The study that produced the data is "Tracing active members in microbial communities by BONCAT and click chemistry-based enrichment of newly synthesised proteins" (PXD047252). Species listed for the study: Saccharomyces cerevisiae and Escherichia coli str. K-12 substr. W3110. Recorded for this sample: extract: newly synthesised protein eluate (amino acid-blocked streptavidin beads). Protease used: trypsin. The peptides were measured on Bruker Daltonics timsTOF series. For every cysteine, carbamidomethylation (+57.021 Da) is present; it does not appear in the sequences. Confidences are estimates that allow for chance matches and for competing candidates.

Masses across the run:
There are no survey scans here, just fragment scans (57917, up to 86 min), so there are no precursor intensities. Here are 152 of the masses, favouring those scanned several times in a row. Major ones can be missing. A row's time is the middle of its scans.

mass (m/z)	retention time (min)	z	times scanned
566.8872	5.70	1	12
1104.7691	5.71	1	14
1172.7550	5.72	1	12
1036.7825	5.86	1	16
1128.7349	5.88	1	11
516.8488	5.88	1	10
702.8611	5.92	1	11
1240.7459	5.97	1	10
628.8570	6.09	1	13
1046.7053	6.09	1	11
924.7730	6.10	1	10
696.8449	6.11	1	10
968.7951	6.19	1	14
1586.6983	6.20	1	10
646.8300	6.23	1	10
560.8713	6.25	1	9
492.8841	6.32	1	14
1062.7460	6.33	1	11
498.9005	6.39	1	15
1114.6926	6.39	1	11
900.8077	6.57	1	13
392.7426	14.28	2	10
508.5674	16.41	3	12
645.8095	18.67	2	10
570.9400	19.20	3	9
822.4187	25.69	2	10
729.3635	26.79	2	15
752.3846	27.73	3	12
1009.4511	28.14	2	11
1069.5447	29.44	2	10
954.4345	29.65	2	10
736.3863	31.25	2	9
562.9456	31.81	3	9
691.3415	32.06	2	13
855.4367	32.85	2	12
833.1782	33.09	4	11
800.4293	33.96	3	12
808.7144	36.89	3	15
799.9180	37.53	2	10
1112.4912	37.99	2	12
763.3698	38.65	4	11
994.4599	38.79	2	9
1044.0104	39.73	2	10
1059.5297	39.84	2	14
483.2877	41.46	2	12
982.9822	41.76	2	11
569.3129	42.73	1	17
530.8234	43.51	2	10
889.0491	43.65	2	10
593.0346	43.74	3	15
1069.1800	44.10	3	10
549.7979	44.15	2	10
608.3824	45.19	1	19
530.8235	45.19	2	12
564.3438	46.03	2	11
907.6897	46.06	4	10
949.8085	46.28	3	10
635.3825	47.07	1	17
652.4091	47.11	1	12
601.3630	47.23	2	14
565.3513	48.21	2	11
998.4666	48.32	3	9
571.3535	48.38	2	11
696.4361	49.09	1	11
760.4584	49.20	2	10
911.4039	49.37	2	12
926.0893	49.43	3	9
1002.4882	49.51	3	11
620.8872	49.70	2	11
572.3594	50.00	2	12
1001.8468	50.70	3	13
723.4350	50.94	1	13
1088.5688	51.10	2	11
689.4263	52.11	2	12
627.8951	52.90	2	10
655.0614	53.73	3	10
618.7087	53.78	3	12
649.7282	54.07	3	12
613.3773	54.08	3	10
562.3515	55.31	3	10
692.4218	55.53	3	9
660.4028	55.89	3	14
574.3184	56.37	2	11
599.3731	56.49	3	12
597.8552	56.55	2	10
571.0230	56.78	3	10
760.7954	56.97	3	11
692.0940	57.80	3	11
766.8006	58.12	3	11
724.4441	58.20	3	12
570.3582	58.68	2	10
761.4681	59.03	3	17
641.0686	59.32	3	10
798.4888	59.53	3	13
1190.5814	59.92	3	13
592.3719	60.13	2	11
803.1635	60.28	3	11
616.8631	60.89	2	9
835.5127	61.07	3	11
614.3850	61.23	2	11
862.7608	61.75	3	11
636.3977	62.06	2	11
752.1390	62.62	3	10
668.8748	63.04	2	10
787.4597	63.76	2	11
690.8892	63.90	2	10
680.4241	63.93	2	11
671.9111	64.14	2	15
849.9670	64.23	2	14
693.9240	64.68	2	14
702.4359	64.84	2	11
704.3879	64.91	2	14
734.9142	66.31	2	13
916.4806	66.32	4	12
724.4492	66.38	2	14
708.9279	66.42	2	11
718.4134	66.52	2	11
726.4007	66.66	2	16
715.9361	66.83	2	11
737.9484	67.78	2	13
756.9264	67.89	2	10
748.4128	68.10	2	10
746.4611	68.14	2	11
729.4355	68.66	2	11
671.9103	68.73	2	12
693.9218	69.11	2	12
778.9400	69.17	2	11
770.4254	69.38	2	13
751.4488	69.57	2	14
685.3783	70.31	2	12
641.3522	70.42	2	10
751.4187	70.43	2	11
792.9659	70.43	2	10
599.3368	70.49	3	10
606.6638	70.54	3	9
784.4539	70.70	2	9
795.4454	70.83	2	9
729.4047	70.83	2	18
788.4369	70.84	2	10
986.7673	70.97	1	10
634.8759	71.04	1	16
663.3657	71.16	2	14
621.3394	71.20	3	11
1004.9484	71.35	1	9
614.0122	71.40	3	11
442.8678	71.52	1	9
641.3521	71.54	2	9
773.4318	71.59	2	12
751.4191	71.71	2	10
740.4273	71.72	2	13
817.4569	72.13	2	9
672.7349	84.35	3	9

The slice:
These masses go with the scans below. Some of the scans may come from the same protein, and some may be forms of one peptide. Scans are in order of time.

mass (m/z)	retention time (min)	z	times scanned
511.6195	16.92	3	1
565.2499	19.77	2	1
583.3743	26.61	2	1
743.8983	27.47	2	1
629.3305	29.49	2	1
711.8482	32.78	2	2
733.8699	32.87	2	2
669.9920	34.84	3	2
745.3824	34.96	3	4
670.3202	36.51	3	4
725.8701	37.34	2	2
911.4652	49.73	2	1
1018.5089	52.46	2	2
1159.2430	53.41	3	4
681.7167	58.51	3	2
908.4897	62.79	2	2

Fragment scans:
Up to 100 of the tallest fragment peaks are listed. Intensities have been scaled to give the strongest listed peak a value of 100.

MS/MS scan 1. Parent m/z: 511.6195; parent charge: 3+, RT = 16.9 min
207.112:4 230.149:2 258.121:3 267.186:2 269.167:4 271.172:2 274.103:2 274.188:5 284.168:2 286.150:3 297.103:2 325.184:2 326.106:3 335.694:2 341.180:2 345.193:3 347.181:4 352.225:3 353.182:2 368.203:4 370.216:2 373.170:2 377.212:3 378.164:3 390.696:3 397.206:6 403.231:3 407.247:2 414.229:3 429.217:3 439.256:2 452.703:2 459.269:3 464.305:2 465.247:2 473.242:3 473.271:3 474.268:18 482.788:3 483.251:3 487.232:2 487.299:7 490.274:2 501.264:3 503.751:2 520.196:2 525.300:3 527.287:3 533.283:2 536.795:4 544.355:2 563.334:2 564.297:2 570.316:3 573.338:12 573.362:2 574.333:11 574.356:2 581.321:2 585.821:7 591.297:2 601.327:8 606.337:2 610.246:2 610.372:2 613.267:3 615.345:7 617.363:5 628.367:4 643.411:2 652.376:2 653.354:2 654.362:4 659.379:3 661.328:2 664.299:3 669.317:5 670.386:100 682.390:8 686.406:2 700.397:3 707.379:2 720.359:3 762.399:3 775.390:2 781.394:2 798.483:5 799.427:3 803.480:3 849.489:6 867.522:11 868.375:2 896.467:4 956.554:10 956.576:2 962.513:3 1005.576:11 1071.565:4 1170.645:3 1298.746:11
Proposed peptide: YAKVDGTKPVAEVR, 99%
Protein: Adenylate kinase (adk, P69442)
Ions assigned:
| m/z | ion |
|---|---|
| 207.112 | a2 |
| 230.149 | TK internal |
| 274.103 | DGT internal |
| 274.188 | y2 |
| 335.694 | y6^2+ |
| 345.193 | b3-H2O |
| 373.170 | VDGT internal |
| 397.206 | PVAE internal |
| 403.231 | y3 |
| 474.268 | y4 |
| 527.287 | y10-H2O^2+ |
| 573.338 | y5 |
| 585.821 | y11^2+ |
| 652.376 | y6-H2O |
| 653.354 | y6-NH3 |
| 670.386 | y6 |
| 798.483 | y7 |
| 956.554 | y9 |
| 1071.565 | y10 |
| 1170.645 | y11 |
| 1298.746 | y12 |

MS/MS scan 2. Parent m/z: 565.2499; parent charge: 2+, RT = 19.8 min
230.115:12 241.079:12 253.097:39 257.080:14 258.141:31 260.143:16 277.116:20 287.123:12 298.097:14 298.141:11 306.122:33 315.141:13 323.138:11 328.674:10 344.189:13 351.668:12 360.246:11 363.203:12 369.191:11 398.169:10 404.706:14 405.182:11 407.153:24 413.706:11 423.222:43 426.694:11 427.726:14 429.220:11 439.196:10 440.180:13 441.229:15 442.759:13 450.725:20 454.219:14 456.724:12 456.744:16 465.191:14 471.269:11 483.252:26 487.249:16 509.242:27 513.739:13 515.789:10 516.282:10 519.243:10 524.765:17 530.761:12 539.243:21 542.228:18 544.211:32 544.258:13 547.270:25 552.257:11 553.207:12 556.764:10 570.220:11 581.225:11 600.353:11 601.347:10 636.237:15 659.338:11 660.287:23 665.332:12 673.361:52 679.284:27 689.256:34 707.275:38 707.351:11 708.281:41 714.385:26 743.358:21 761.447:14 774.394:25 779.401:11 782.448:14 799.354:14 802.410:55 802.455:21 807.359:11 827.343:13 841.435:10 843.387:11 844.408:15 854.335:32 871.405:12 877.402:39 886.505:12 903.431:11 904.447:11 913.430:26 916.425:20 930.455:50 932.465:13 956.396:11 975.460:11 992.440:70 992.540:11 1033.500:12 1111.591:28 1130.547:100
Proposed peptide: HDAYGYFEK, 98%
Protein: High-affinity zinc uptake system protein ZnuA (znuA, P39172)
Ions assigned:
| m/z | ion |
|---|---|
| 258.141 | y2-H2O |
| 306.122 | b3-H2O |
| 407.153 | DAYG internal |
| 423.222 | y3 |
| 440.180 | YFE internal |
| 544.211 | b5 |
| 679.284 | a6 |
| 689.256 | b6-H2O |
| 707.275 | b6 |
| 854.335 | b7 |
| 877.402 | y7 |
| 992.440 | y8 |

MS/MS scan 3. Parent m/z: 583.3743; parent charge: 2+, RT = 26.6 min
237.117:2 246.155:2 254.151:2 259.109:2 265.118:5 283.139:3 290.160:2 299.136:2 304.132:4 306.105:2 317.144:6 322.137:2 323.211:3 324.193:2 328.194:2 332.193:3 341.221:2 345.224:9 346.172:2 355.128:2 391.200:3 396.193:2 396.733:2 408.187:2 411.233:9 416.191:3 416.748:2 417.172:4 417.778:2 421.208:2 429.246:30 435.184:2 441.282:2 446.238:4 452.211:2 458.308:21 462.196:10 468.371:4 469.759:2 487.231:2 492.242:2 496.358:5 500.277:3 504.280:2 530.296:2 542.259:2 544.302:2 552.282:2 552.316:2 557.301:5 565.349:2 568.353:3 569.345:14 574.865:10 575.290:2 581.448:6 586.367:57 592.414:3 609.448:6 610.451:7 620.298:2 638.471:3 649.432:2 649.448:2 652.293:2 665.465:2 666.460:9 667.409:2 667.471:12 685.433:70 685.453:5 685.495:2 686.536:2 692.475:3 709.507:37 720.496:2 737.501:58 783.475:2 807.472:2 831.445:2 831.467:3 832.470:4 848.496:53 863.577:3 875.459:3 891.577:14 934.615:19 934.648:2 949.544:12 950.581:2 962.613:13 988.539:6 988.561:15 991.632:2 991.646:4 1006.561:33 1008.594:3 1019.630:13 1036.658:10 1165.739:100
Proposed peptide: RIILLGAPGAGK, 99%
Protein: Adenylate kinase (adk, P69442)
Ions assigned:
| m/z | ion |
|---|---|
| 283.139 | GAPG internal |
| 332.193 | y4 |
| 417.778 | b8^2+ |
| 429.246 | y5 |
| 496.358 | b4 |
| 500.277 | y6 |
| 557.301 | y7 |
| 574.865 | prec-NH3^2+ |
| 581.448 | a5 |
| 592.414 | b5-NH3 |
| 609.448 | b5 |
| 638.471 | a6 |
| 649.432 | b6-NH3 |
| 666.460 | b6 |
| 709.507 | a7 |
| 737.501 | b7 |
| 783.475 | y9 |
| 863.577 | a9 |
| 891.577 | b9 |
| 934.615 | a10 |
| 962.613 | b10 |
| 991.632 | a11 |
| 1019.630 | b11 |
| 1165.739 | prec |
Probable second peptide in the scan: SAGTYVQIVAR (2+), giving y2 246.155, b4 317.144, y3 345.224, y4 458.308, y5 586.367, y6 685.433, y7 848.496, y8 949.544, y9 1006.561

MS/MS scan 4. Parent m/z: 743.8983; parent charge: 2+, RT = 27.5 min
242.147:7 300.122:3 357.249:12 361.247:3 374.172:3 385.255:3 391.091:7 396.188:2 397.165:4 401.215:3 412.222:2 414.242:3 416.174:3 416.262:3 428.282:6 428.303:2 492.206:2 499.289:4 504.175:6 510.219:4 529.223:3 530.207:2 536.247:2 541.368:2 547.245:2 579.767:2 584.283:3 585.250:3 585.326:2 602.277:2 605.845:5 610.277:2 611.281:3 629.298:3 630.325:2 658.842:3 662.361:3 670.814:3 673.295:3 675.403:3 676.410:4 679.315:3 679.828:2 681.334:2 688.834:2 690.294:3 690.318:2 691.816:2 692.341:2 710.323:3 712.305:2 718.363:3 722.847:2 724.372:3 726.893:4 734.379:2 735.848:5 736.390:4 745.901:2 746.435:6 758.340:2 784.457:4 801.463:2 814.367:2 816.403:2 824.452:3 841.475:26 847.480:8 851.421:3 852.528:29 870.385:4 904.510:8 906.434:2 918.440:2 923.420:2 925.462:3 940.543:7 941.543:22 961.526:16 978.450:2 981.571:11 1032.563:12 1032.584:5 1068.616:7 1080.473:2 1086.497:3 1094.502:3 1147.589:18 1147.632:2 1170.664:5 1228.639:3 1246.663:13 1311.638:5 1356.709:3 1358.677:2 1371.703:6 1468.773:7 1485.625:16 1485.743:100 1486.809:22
Proposed peptide: STETQVGNELAPLK, 90%
Protein: High-affinity zinc uptake system protein ZnuA (znuA, P39172)
Ions assigned:
| m/z | ion |
|---|---|
| 300.122 | b3-H2O |
| 357.249 | y3 |
| 428.282 | y4 |
| 529.223 | b5-H2O |
| 530.207 | b5-NH3 |
| 541.368 | y5 |
| 547.245 | b5 |
| 585.326 | y11^2+ |
| 784.457 | y7 |
| 824.452 | y8-NH3 |
| 841.475 | y8 |
| 940.543 | y9 |
| 1068.616 | y10 |

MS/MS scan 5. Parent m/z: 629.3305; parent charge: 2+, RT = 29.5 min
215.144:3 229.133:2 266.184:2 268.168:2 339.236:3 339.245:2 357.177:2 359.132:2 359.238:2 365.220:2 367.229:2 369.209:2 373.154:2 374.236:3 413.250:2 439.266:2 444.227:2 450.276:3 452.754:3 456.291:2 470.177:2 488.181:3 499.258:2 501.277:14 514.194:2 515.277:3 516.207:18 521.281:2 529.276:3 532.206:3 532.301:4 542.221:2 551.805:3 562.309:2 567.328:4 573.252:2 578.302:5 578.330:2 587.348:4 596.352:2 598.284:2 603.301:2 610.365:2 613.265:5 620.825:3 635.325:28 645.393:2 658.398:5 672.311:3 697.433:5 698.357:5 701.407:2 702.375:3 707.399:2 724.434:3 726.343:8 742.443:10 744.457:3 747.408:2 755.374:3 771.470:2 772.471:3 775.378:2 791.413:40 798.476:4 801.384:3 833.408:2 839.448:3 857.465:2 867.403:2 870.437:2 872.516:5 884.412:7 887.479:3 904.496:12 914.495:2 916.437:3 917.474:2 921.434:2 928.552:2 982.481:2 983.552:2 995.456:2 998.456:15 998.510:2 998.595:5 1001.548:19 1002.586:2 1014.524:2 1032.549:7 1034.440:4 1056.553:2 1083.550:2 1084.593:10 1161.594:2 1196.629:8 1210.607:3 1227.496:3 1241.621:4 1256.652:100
Proposed peptide: M[+15.9949]GT[-18.0106]LDPLGTNIK, 85%
Protein: High-affinity zinc uptake system protein ZnuA (znuA, P39172)
Ions assigned:
| m/z | ion |
|---|---|
| 374.236 | y3 |
| 515.277 | y5-NH3 |
| 516.207 | b5 |
| 532.301 | y5 |
| 613.265 | b6 |
| 645.393 | y6 |
| 724.434 | y7-H2O |
| 726.343 | b7 |
| 742.443 | y7 |
| 839.448 | y8-H2O |
| 857.465 | y8 |
| 884.412 | b9 |
| 998.456 | b10 |

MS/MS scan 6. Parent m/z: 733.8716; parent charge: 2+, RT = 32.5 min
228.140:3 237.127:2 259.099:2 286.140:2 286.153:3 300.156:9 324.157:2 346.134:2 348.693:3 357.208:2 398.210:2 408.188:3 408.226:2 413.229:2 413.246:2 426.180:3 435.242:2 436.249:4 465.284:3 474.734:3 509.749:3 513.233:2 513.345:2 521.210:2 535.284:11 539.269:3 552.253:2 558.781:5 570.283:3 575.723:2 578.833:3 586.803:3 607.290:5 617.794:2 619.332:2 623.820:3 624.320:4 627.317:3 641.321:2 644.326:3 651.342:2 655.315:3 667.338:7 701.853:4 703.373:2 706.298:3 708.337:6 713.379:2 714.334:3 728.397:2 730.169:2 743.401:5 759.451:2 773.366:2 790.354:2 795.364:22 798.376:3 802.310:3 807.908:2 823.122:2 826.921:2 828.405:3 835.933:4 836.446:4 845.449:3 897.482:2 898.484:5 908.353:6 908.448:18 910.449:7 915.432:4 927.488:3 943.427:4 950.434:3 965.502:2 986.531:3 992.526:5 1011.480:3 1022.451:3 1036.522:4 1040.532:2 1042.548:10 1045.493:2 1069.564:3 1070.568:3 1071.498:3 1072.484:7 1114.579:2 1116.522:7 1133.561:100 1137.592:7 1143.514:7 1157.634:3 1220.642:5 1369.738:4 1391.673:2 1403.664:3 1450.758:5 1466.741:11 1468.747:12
Proposed peptide: YGIPQISTGDM[+15.9949]LR, 99%
Protein: Adenylate kinase (adk, P69442)
Ions assigned:
| m/z | ion |
|---|---|
| 435.242 | y3 |
| 509.749 | y9-H2O^2+ |
| 558.781 | y10-NH3^2+ |
| 607.290 | y5 |
| 623.820 | y11^2+ |
| 624.320 | y11^2+ isotope |
| 708.337 | y6 |
| 795.364 | y7 |
| 908.448 | y8 |
| 1036.522 | y9 |
| 1069.564 | y10-CH4SO |
| 1070.568 | y10-CH4SO isotope |
| 1116.522 | y10-NH3 |
| 1133.561 | y10 |
| 1466.741 | prec |

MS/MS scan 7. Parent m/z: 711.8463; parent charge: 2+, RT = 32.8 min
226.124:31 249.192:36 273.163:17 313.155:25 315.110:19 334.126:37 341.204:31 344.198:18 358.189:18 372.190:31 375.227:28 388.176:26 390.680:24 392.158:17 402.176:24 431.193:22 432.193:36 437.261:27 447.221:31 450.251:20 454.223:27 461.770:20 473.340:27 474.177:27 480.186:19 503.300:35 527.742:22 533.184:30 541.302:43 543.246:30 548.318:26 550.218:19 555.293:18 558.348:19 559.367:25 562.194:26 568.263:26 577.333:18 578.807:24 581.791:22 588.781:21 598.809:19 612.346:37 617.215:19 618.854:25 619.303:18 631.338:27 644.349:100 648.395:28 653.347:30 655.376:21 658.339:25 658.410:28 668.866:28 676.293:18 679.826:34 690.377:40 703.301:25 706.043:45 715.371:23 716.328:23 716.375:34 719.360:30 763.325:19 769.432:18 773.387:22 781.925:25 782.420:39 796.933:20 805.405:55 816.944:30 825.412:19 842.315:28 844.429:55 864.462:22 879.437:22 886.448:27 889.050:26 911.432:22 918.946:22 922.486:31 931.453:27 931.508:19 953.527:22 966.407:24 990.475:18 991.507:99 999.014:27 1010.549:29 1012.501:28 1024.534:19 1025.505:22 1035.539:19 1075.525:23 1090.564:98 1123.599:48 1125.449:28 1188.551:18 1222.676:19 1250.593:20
Proposed peptide: ATCVFAEPQFRP, 99%
Protein: High-affinity zinc uptake system protein ZnuA (znuA, P39172)
Ions assigned:
| m/z | ion |
|---|---|
| 315.110 | b3-H2O |
| 432.193 | b4 |
| 644.349 | y5 |
| 773.387 | y6 |
| 844.429 | y7 |
| 1090.564 | y9 |
| 1250.593 | y10 |

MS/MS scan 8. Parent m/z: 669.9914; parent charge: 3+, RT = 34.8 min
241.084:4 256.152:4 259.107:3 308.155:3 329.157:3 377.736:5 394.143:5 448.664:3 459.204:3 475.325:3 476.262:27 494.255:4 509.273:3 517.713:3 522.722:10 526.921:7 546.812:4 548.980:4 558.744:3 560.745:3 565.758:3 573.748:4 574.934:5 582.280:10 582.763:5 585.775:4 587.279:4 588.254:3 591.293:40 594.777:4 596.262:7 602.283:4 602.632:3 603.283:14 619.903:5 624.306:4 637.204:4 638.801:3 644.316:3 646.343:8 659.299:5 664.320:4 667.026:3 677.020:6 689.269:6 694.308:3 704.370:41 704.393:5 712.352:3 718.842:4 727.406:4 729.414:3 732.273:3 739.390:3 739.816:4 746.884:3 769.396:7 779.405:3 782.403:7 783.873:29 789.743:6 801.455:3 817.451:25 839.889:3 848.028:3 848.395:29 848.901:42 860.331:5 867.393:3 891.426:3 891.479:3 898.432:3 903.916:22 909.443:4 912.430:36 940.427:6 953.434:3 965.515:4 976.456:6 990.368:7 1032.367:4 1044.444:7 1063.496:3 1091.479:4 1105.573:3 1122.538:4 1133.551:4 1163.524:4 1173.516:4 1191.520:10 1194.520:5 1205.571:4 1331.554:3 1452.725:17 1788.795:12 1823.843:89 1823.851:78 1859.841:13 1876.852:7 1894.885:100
Proposed peptide: IAQEDCRNGFLLDGFPR, 99%
Protein: Adenylate kinase (adk, P69442)
Ions assigned:
| m/z | ion |
|---|---|
| 476.262 | y4 |
| 522.722 | b9^2+ |
| 591.293 | y5 |
| 596.262 | b10^2+ |
| 646.343 | y11^2+ |
| 664.320 | prec-NH3^3+ |
| 704.370 | y6 |
| 783.873 | y13^2+ |
| 817.451 | y7 |
| 839.889 | y14-NH3^2+ |
| 848.395 | y14^2+ |
| 848.901 | y14^2+ isotope |
| 903.916 | y15-NH3^2+ |
| 912.430 | y15^2+ |
| 1044.444 | b9 |
| 1163.524 | a10 |
| 1173.516 | b10-H2O |
| 1191.520 | b10 |
| 1823.851 | y15 |
| 1876.852 | y16-H2O |
| 1894.885 | y16 |

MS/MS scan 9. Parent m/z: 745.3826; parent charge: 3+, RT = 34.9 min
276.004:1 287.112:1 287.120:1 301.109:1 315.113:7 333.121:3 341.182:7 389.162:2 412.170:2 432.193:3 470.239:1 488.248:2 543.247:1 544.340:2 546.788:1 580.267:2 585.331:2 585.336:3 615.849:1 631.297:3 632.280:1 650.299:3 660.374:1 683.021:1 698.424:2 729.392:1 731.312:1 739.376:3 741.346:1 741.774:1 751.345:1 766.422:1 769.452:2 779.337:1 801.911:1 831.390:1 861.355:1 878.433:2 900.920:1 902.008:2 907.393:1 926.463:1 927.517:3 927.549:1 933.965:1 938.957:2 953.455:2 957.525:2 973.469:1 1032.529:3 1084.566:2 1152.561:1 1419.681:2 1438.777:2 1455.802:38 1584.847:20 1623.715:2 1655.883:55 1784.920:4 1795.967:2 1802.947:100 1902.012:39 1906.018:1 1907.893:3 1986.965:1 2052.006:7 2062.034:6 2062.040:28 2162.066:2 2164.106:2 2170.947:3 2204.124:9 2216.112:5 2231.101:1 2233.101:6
Against scan 7, this peptide measures about 811.45 Da heavier. Shared peaks include that scan's b4. Moved by the same mass: that scan's y5 to 1455.802 (y13 here), y6 to 1584.847 (y14 here), y7 to 1655.883 (y15 here), y9 to 1902.012 (y17 here), y10 to 2062.040 (y18 here).
Proposed peptide: ATCVFAEPQFRPAVVESVAR, 90%
Protein: High-affinity zinc uptake system protein ZnuA (znuA, P39172)
Ions assigned:
| m/z | ion |
|---|---|
| 315.113 | b3-H2O |
| 333.121 | b3 |
| 432.193 | b4 |
| 615.849 | y11^2+ |
| 632.280 | b6-H2O |
| 650.299 | b6 |
| 660.374 | y6 |
| 739.376 | prec-H2O^3+ |
| 751.345 | a7 |
| 779.337 | b7 |
| 927.517 | y9 |
| 1438.777 | y13-NH3 |
| 1455.802 | y13 |
| 1584.847 | y14 |
| 1655.883 | y15 |
| 1784.920 | y16-H2O |
| 1802.947 | y16 |
| 1902.012 | y17 |
| 2062.040 | y18 |
Probable second peptide in the scan: AIDAAERAQPEWEALPAIER (3+), giving y5 585.331, y7 769.452, b9 926.463, b11 1152.561, y18 2052.006

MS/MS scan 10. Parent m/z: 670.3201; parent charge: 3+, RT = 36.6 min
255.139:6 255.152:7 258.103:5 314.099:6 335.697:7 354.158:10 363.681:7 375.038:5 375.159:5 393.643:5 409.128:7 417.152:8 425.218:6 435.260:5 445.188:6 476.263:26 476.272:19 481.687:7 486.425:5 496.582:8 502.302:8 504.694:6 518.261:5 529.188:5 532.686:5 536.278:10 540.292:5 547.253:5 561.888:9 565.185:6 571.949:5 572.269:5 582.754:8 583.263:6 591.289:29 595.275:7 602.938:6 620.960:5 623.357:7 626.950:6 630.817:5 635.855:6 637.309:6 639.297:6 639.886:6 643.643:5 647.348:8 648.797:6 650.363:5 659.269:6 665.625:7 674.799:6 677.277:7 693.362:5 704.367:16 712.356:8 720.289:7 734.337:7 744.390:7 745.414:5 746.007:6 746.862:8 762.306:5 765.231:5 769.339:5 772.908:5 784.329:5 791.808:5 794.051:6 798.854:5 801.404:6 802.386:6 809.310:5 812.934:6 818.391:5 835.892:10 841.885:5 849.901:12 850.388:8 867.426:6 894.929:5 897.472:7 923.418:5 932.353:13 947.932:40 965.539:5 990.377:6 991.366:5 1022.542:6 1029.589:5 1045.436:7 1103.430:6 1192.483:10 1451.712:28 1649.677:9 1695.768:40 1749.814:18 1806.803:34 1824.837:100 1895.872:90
Against scan 8, the neutral mass is about 0.99 Da heavier. Recurring here: scan 8's y4, y5 and y6. Shifted by that mass: that scan's b9 to 1045.436, y15 to 1824.837, y16 to 1895.872.
Proposed peptide: IAQEDCRN[+0.9840]GFLLDGFPR, 80%
Protein: Adenylate kinase (adk, P69442), if the peptide is right
Ions assigned:
| m/z | ion |
|---|---|
| 476.263 | y4 |
| 591.289 | y5 |
| 704.367 | y6 |
| 1045.436 | b9 |
| 1824.837 | y15 |
| 1895.872 | y16 |

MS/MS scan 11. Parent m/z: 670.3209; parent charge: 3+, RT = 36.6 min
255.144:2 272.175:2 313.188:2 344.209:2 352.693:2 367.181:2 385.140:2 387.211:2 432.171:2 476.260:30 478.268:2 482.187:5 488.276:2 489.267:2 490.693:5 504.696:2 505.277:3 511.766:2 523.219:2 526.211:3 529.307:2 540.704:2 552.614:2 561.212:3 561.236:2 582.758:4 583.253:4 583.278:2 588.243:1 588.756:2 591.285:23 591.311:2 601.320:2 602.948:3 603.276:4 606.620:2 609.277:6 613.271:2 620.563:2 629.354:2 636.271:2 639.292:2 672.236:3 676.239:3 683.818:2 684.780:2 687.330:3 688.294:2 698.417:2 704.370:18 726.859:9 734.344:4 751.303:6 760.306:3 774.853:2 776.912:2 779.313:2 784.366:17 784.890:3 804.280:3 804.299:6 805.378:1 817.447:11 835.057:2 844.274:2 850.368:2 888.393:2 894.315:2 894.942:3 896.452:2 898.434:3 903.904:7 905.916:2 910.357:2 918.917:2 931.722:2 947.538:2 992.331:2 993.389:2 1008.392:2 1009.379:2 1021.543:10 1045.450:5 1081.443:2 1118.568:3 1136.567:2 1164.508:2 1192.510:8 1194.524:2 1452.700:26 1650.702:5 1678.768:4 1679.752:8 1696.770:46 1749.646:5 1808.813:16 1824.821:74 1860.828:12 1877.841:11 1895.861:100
Relative to scan 8, the neutral mass is about 0.99 Da heavier. Shared peaks include scan 8's y4, y5, y6 and y7. Moved by the same mass, divided by the ion's charge: that scan's b9^2+ to 523.219, b10 to 1192.510, y13^2+ to 784.366, y15 to 1824.821, y16 to 1895.861.
Proposed peptide: IAQEDCRN[+0.9840]GFLLDGFPR, 99%
Protein: Adenylate kinase (adk, P69442)
Ions assigned:
| m/z | ion |
|---|---|
| 255.144 | y2-NH3 |
| 272.175 | y2 |
| 313.188 | b3 |
| 352.693 | y6^2+ |
| 476.260 | y4 |
| 489.267 | FLLD internal |
| 523.219 | b9^2+ |
| 588.243 | b10-NH3^2+ |
| 591.285 | y5 |
| 704.370 | y6 |
| 726.859 | y12^2+ |
| 784.366 | y13^2+ |
| 817.447 | y7 |
| 903.904 | y15-H2O^2+ |
| 1021.543 | y9 |
| 1118.568 | y10-H2O |
| 1136.567 | y10 |
| 1164.508 | a10 |
| 1192.510 | b10 |
| 1452.700 | y12 |
| 1678.768 | y14-H2O |
| 1679.752 | y14-NH3 |
| 1696.770 | y14 |
| 1824.821 | y15 |
| 1877.841 | y16-H2O |
| 1895.861 | y16 |

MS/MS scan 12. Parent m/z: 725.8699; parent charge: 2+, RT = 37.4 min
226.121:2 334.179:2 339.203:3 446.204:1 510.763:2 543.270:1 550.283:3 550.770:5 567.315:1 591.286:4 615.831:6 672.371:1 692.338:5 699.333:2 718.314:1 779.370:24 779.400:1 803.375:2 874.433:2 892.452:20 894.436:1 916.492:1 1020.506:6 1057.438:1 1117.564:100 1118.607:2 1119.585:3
Compared with scan 6, the neutral mass is about 16.00 Da lighter. Shifted by that mass: scan 6's y5 to 591.286, y6 to 692.338, y7 to 779.370, y8 to 892.452, y9 to 1020.506.
Proposed peptide: YGIPQISTGDMLR, 99%
Protein: Adenylate kinase (adk, P69442)
Ions assigned:
| m/z | ion |
|---|---|
| 334.179 | b3 |
| 339.203 | IPQ internal |
| 510.763 | y9^2+ |
| 550.283 | y10-H2O^2+ |
| 550.770 | y10-NH3^2+ |
| 591.286 | y5 |
| 615.831 | y11^2+ |
| 672.371 | b6 |
| 692.338 | y6 |
| 779.370 | y7 |
| 874.433 | y8-H2O |
| 892.452 | y8 |
| 1020.506 | y9 |
| 1117.564 | y10 |

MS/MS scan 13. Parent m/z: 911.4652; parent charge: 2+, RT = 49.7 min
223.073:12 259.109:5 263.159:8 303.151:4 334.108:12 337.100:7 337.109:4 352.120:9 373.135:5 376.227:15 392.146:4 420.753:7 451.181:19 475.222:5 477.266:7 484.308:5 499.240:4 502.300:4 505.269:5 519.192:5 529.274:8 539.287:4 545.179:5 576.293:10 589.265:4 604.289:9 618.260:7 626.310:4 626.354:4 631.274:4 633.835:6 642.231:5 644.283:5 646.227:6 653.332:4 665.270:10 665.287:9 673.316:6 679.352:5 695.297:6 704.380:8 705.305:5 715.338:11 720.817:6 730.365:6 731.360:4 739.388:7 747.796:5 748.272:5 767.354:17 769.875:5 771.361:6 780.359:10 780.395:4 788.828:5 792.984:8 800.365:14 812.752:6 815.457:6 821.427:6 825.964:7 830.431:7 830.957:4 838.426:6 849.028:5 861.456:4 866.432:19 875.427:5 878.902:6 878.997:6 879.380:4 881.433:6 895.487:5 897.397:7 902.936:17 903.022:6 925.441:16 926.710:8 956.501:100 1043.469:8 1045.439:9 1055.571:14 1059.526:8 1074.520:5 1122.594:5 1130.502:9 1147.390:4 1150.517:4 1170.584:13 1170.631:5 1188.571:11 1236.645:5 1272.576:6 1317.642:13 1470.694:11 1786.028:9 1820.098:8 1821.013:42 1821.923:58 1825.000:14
Proposed peptide: YVLEFDVPDELIVDR, 99%
Protein: Adenylate kinase (adk, P69442)
Ions assigned:
| m/z | ion |
|---|---|
| 376.227 | b3 |
| 392.146 | EFD internal |
| 502.300 | y4 |
| 505.269 | b4 |
| 715.338 | y12-NH3^2+ |
| 767.354 | b6 |
| 780.395 | y13^2+ |
| 821.427 | y14-NH3^2+ |
| 866.432 | b7 |
| 956.501 | y8 |
| 1055.571 | y9 |
| 1170.584 | y10 |
| 1821.923 | prec |

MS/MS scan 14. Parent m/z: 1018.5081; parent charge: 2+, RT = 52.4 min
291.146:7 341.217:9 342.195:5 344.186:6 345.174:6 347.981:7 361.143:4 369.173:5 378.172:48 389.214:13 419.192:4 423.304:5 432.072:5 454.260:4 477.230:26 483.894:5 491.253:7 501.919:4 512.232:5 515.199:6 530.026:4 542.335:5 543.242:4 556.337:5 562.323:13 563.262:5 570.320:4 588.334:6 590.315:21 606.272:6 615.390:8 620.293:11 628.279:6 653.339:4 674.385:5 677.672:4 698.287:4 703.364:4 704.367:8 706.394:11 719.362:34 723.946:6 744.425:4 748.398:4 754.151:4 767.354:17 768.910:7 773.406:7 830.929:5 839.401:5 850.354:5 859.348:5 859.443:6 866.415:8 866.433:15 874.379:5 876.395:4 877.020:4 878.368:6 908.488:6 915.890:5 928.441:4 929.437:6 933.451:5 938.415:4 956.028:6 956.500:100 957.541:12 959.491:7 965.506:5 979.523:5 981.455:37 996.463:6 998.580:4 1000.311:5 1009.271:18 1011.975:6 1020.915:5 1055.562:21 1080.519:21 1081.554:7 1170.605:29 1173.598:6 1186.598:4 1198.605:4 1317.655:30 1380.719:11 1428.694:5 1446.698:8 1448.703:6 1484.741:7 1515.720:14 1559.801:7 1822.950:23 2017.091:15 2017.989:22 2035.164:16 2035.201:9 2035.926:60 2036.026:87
Against scan 13, this peptide measures about 214.09 Da heavier. Shared peaks include that scan's y8, y9 and y10. Moved by the same mass: scan 13's b3 to 590.315 (b5 here), b4 to 719.362 (b6 here), b6 to 981.455 (b8 here), b7 to 1080.519 (b9 here).
Proposed peptide: VDYVLEFDVPDELIVDR, 99%
Protein: Adenylate kinase (adk, P69442)
Ions assigned:
| m/z | ion |
|---|---|
| 378.172 | b3 |
| 389.214 | y3 |
| 477.230 | b4 |
| 491.253 | DYVL internal |
| 562.323 | a5 |
| 590.315 | b5 |
| 615.390 | y5 |
| 719.362 | b6 |
| 744.425 | y6 |
| 859.443 | y7 |
| 866.433 | b7 |
| 956.500 | y8 |
| 981.455 | b8 |
| 1055.562 | y9 |
| 1080.519 | b9 |
| 1170.605 | y10 |
| 1317.655 | y11 |
| 1428.694 | y12-H2O |
| 1446.698 | y12 |
| 1559.801 | y13 |
| 2036.026 | prec |

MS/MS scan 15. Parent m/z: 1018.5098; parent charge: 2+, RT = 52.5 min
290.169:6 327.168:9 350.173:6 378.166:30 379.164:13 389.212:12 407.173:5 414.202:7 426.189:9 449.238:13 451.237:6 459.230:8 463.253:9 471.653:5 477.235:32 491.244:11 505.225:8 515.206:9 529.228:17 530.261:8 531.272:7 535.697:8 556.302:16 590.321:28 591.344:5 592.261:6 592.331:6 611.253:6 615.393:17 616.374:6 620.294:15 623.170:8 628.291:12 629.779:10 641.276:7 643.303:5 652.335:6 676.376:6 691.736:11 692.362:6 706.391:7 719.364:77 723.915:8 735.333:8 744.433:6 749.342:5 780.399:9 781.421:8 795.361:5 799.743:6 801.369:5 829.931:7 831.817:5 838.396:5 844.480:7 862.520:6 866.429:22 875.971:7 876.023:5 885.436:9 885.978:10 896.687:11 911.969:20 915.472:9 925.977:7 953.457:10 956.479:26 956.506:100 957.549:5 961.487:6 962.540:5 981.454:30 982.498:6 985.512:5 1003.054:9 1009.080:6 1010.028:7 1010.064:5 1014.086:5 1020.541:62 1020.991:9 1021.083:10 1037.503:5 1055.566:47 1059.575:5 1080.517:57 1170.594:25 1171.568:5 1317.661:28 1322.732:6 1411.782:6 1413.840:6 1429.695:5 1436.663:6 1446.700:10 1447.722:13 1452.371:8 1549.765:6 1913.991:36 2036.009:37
Same precursor as scan 14 and at about the same time. Recurring here: scan 14's y3, y5, y6, y8, y9, y10, y11 and y12.
Proposed peptide: VDYVLEFDVPDELIVDR, 99%
Protein: Adenylate kinase (adk, P69442)
Ions assigned:
| m/z | ion |
|---|---|
| 350.173 | a3 |
| 378.166 | b3 |
| 389.212 | y3 |
| 449.238 | a4 |
| 459.230 | b4-H2O |
| 477.235 | b4 |
| 505.225 | LEFD internal |
| 590.321 | b5 |
| 615.393 | y5 |
| 719.364 | b6 |
| 744.433 | y6 |
| 780.399 | y13^2+ |
| 829.931 | y14^2+ |
| 866.429 | b7 |
| 953.457 | a8 |
| 956.506 | y8 |
| 981.454 | b8 |
| 1055.566 | y9 |
| 1080.517 | b9 |
| 1170.594 | y10 |
| 1317.661 | y11 |
| 1429.695 | y12-NH3 |
| 1446.700 | y12 |
| 2036.009 | prec |

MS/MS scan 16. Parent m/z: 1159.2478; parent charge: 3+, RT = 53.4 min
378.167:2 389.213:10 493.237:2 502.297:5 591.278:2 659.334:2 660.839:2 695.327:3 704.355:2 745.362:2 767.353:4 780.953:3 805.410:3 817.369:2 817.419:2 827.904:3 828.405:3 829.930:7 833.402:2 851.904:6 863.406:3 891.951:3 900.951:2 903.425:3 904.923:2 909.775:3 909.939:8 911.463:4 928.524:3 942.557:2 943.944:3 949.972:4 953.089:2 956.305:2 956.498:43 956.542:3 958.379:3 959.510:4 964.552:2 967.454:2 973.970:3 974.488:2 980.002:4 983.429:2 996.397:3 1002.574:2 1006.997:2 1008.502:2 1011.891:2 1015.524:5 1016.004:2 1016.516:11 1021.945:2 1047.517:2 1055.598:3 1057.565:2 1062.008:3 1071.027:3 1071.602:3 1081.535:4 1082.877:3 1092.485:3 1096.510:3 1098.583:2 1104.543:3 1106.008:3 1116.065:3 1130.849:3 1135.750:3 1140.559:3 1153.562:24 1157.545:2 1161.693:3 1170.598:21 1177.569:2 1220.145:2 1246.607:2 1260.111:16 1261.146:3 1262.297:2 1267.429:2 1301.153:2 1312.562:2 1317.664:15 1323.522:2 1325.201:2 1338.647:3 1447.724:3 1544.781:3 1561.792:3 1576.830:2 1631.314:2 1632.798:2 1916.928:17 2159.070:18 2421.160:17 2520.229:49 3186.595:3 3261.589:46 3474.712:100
Compared with scan 15, this peptide measures about 1439.72 Da heavier. Shared peaks include scan 15's y3, y10, y11 and y14^2+. Shifted by that mass: that scan's b4 to 1916.928 (b18 here), b6 to 2159.070 (b20 here), b8 to 2421.160 (b22 here), b9 to 2520.229 (b23 here).
Proposed peptide: TIPQADAMKEAGINVDYVLEFDVPDELIVDR, 90%
Protein: Adenylate kinase (adk, P69442)
Ions assigned:
| m/z | ion |
|---|---|
| 378.167 | VDY internal |
| 389.213 | y3 |
| 502.297 | y4 |
| 659.334 | y11^2+ |
| 827.904 | b16^2+ |
| 828.405 | b8 |
| 829.930 | y14^2+ |
| 911.463 | y15^2+ |
| 949.972 | b18-H2O^2+ |
| 956.498 | b9 |
| 1006.997 | b19-NH3^2+ |
| 1015.524 | b19^2+ |
| 1071.027 | b20-H2O^2+ |
| 1153.562 | b21^2+ |
| 1170.598 | y10 |
| 1317.664 | y11 |
| 1631.314 | y29^2+ |
| 1916.928 | b18 |
| 2159.070 | b20 |
| 2421.160 | b22 |
| 2520.229 | b23 |
| 3186.595 | b29 |
| 3261.589 | y29 |

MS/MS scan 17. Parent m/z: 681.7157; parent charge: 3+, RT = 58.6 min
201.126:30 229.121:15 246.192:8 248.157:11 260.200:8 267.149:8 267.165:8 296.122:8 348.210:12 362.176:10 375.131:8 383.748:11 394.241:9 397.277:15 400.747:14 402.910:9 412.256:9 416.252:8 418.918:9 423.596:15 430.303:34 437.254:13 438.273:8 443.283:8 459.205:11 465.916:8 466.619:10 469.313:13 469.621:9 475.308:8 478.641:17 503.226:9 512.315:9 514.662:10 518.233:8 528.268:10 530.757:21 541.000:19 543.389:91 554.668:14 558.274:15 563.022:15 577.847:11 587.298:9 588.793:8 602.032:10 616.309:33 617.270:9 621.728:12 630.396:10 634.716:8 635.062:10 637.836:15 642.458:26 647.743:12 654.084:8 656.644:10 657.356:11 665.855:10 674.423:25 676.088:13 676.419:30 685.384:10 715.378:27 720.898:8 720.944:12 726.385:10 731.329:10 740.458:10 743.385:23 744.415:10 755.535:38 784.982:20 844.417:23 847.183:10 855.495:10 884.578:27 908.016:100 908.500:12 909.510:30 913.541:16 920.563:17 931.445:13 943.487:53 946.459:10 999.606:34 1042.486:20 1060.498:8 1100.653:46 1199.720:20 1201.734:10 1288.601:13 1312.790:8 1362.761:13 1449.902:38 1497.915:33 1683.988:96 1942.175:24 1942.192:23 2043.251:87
Proposed peptide: DIMDAGKLVTDELVIALVK, 99%
Protein: Adenylate kinase (adk, P69442)
Ions assigned:
| m/z | ion |
|---|---|
| 201.126 | a2 |
| 229.121 | b2 |
| 375.131 | MDAG internal |
| 397.277 | LVIA internal |
| 430.303 | y4 |
| 459.205 | TDEL internal |
| 543.389 | y5 |
| 642.458 | y6 |
| 720.944 | y13^2+ |
| 731.329 | b7 |
| 740.458 | y14-H2O^2+ |
| 755.535 | y7 |
| 784.982 | y15^2+ |
| 844.417 | b8 |
| 884.578 | y8 |
| 908.016 | y17^2+ |
| 943.487 | b9 |
| 999.606 | y9 |
| 1100.653 | y10 |
| 1199.720 | y11 |
| 1288.601 | b12 |
| 1312.790 | y12 |
| 1497.915 | y14 |
| 1683.988 | y16 |

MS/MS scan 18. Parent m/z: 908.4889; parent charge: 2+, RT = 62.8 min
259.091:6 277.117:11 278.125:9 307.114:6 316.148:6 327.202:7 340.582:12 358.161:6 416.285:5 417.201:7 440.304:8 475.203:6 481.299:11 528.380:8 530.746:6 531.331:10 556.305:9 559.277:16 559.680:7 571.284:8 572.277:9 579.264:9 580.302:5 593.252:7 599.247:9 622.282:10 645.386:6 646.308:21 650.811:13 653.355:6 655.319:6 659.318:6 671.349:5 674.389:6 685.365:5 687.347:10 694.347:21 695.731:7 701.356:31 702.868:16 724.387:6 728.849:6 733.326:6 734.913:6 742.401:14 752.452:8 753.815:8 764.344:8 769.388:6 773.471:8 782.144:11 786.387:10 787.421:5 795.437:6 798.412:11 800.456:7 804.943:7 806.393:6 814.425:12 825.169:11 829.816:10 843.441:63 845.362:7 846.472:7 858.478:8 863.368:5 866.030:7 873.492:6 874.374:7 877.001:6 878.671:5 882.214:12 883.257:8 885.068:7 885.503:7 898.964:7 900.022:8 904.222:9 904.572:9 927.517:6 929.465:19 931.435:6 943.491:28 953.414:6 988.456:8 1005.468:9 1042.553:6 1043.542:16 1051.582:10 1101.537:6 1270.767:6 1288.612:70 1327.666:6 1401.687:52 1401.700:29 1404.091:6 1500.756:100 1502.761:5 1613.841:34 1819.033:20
Against scan 17, the neutral mass is about 227.16 Da lighter. Recurring here: that scan's b9 and b12. Moved by the same mass: that scan's y7 to 528.380 (y5 here), y10 to 873.492 (y8 here), y14 to 1270.767 (y12 here).
Proposed peptide: DIMDAGKLVTDELVIAL, 60%
Protein: Adenylate kinase (adk, P69442), if the peptide is right
Ions assigned:
| m/z | ion |
|---|---|
| 316.148 | VTD internal |
| 358.161 | DEL internal |
| 528.380 | y5 |
| 571.284 | b11-H2O^2+ |
| 701.356 | b13^2+ |
| 798.412 | b15-H2O^2+ |
| 873.492 | y8 |
| 943.491 | b9 |
| 1270.767 | y12 |
| 1288.612 | b12 |
| 1401.687 | b13 |
| 1500.756 | b14 |
| 1613.841 | b15 |

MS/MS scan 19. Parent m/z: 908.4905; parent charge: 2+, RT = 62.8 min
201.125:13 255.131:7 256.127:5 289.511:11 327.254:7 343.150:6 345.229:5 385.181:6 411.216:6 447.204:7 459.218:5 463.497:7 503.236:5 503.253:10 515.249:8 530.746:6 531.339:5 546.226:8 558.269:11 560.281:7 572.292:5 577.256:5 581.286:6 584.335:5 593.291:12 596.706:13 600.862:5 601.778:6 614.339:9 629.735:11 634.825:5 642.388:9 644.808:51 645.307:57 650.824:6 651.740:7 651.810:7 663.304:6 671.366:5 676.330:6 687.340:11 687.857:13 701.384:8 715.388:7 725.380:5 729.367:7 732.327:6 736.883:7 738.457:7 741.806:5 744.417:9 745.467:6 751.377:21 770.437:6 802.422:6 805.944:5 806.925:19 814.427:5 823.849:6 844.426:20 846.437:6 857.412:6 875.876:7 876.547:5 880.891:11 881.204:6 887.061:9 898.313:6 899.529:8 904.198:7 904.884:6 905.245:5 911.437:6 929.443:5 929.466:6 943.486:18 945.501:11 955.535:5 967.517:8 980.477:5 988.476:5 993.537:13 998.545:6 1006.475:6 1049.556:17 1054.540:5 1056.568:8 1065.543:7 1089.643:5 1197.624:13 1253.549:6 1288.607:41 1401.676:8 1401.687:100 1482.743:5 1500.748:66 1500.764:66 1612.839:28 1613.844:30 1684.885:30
Relative to scan 17, this peptide measures about 227.16 Da lighter. Shared peaks include scan 17's b8, b9 and b12.
Proposed peptide: DIMDAGKLVTDELVIAL, 99%
Protein: Adenylate kinase (adk, P69442)
Ions assigned:
| m/z | ion |
|---|---|
| 201.125 | a2 |
| 546.226 | b5 |
| 644.808 | b12^2+ |
| 645.307 | b12^2+ isotope |
| 844.426 | b8 |
| 943.486 | b9 |
| 1288.607 | b12 |
| 1401.687 | b13 |
| 1482.743 | b14-H2O |
| 1500.764 | b14 |
| 1613.844 | b15 |
| 1684.885 | b16 |

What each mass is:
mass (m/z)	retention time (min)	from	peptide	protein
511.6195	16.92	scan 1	YAKVDGTKPVAEVR	adk
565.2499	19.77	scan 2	HDAYGYFEK	znuA
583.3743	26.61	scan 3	RIILLGAPGAGK	adk
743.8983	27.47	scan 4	STETQVGNELAPLK	znuA
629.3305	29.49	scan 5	M[+15.9949]GT[-18.0106]LDPLGTNIK	znuA
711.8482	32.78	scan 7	ATCVFAEPQFRP	znuA
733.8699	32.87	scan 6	YGIPQISTGDM[+15.9949]LR	adk
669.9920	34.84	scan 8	IAQEDCRNGFLLDGFPR	adk
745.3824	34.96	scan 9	ATCVFAEPQFRPAVVESVAR	znuA
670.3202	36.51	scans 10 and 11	IAQEDCRN[+0.9840]GFLLDGFPR	adk
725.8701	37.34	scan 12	YGIPQISTGDMLR	adk
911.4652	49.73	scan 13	YVLEFDVPDELIVDR	adk
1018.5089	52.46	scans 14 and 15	VDYVLEFDVPDELIVDR	adk
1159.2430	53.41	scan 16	TIPQADAMKEAGINVDYVLEFDVPDELIVDR	adk
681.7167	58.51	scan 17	DIMDAGKLVTDELVIALVK	adk
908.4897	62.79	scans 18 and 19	DIMDAGKLVTDELVIAL	adk

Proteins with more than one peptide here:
- Scans 1, 3, 6, 8, 11, 12, 13, 14, 15, 16, 17 and 19: 9 peptides of Adenylate kinase (adk, P69442). These scans cover residues 2-13, 24-36, 51-69, 72-119 and 193-206 of its 214 residues. Scans 10 and 18 may belong here too.
- Scans 2, 4, 5, 7 and 9: 5 peptides of High-affinity zinc uptake system protein ZnuA (znuA, P39172). These scans cover residues 186-199, 207-215, 250-269 and 275-286 of its 310 residues.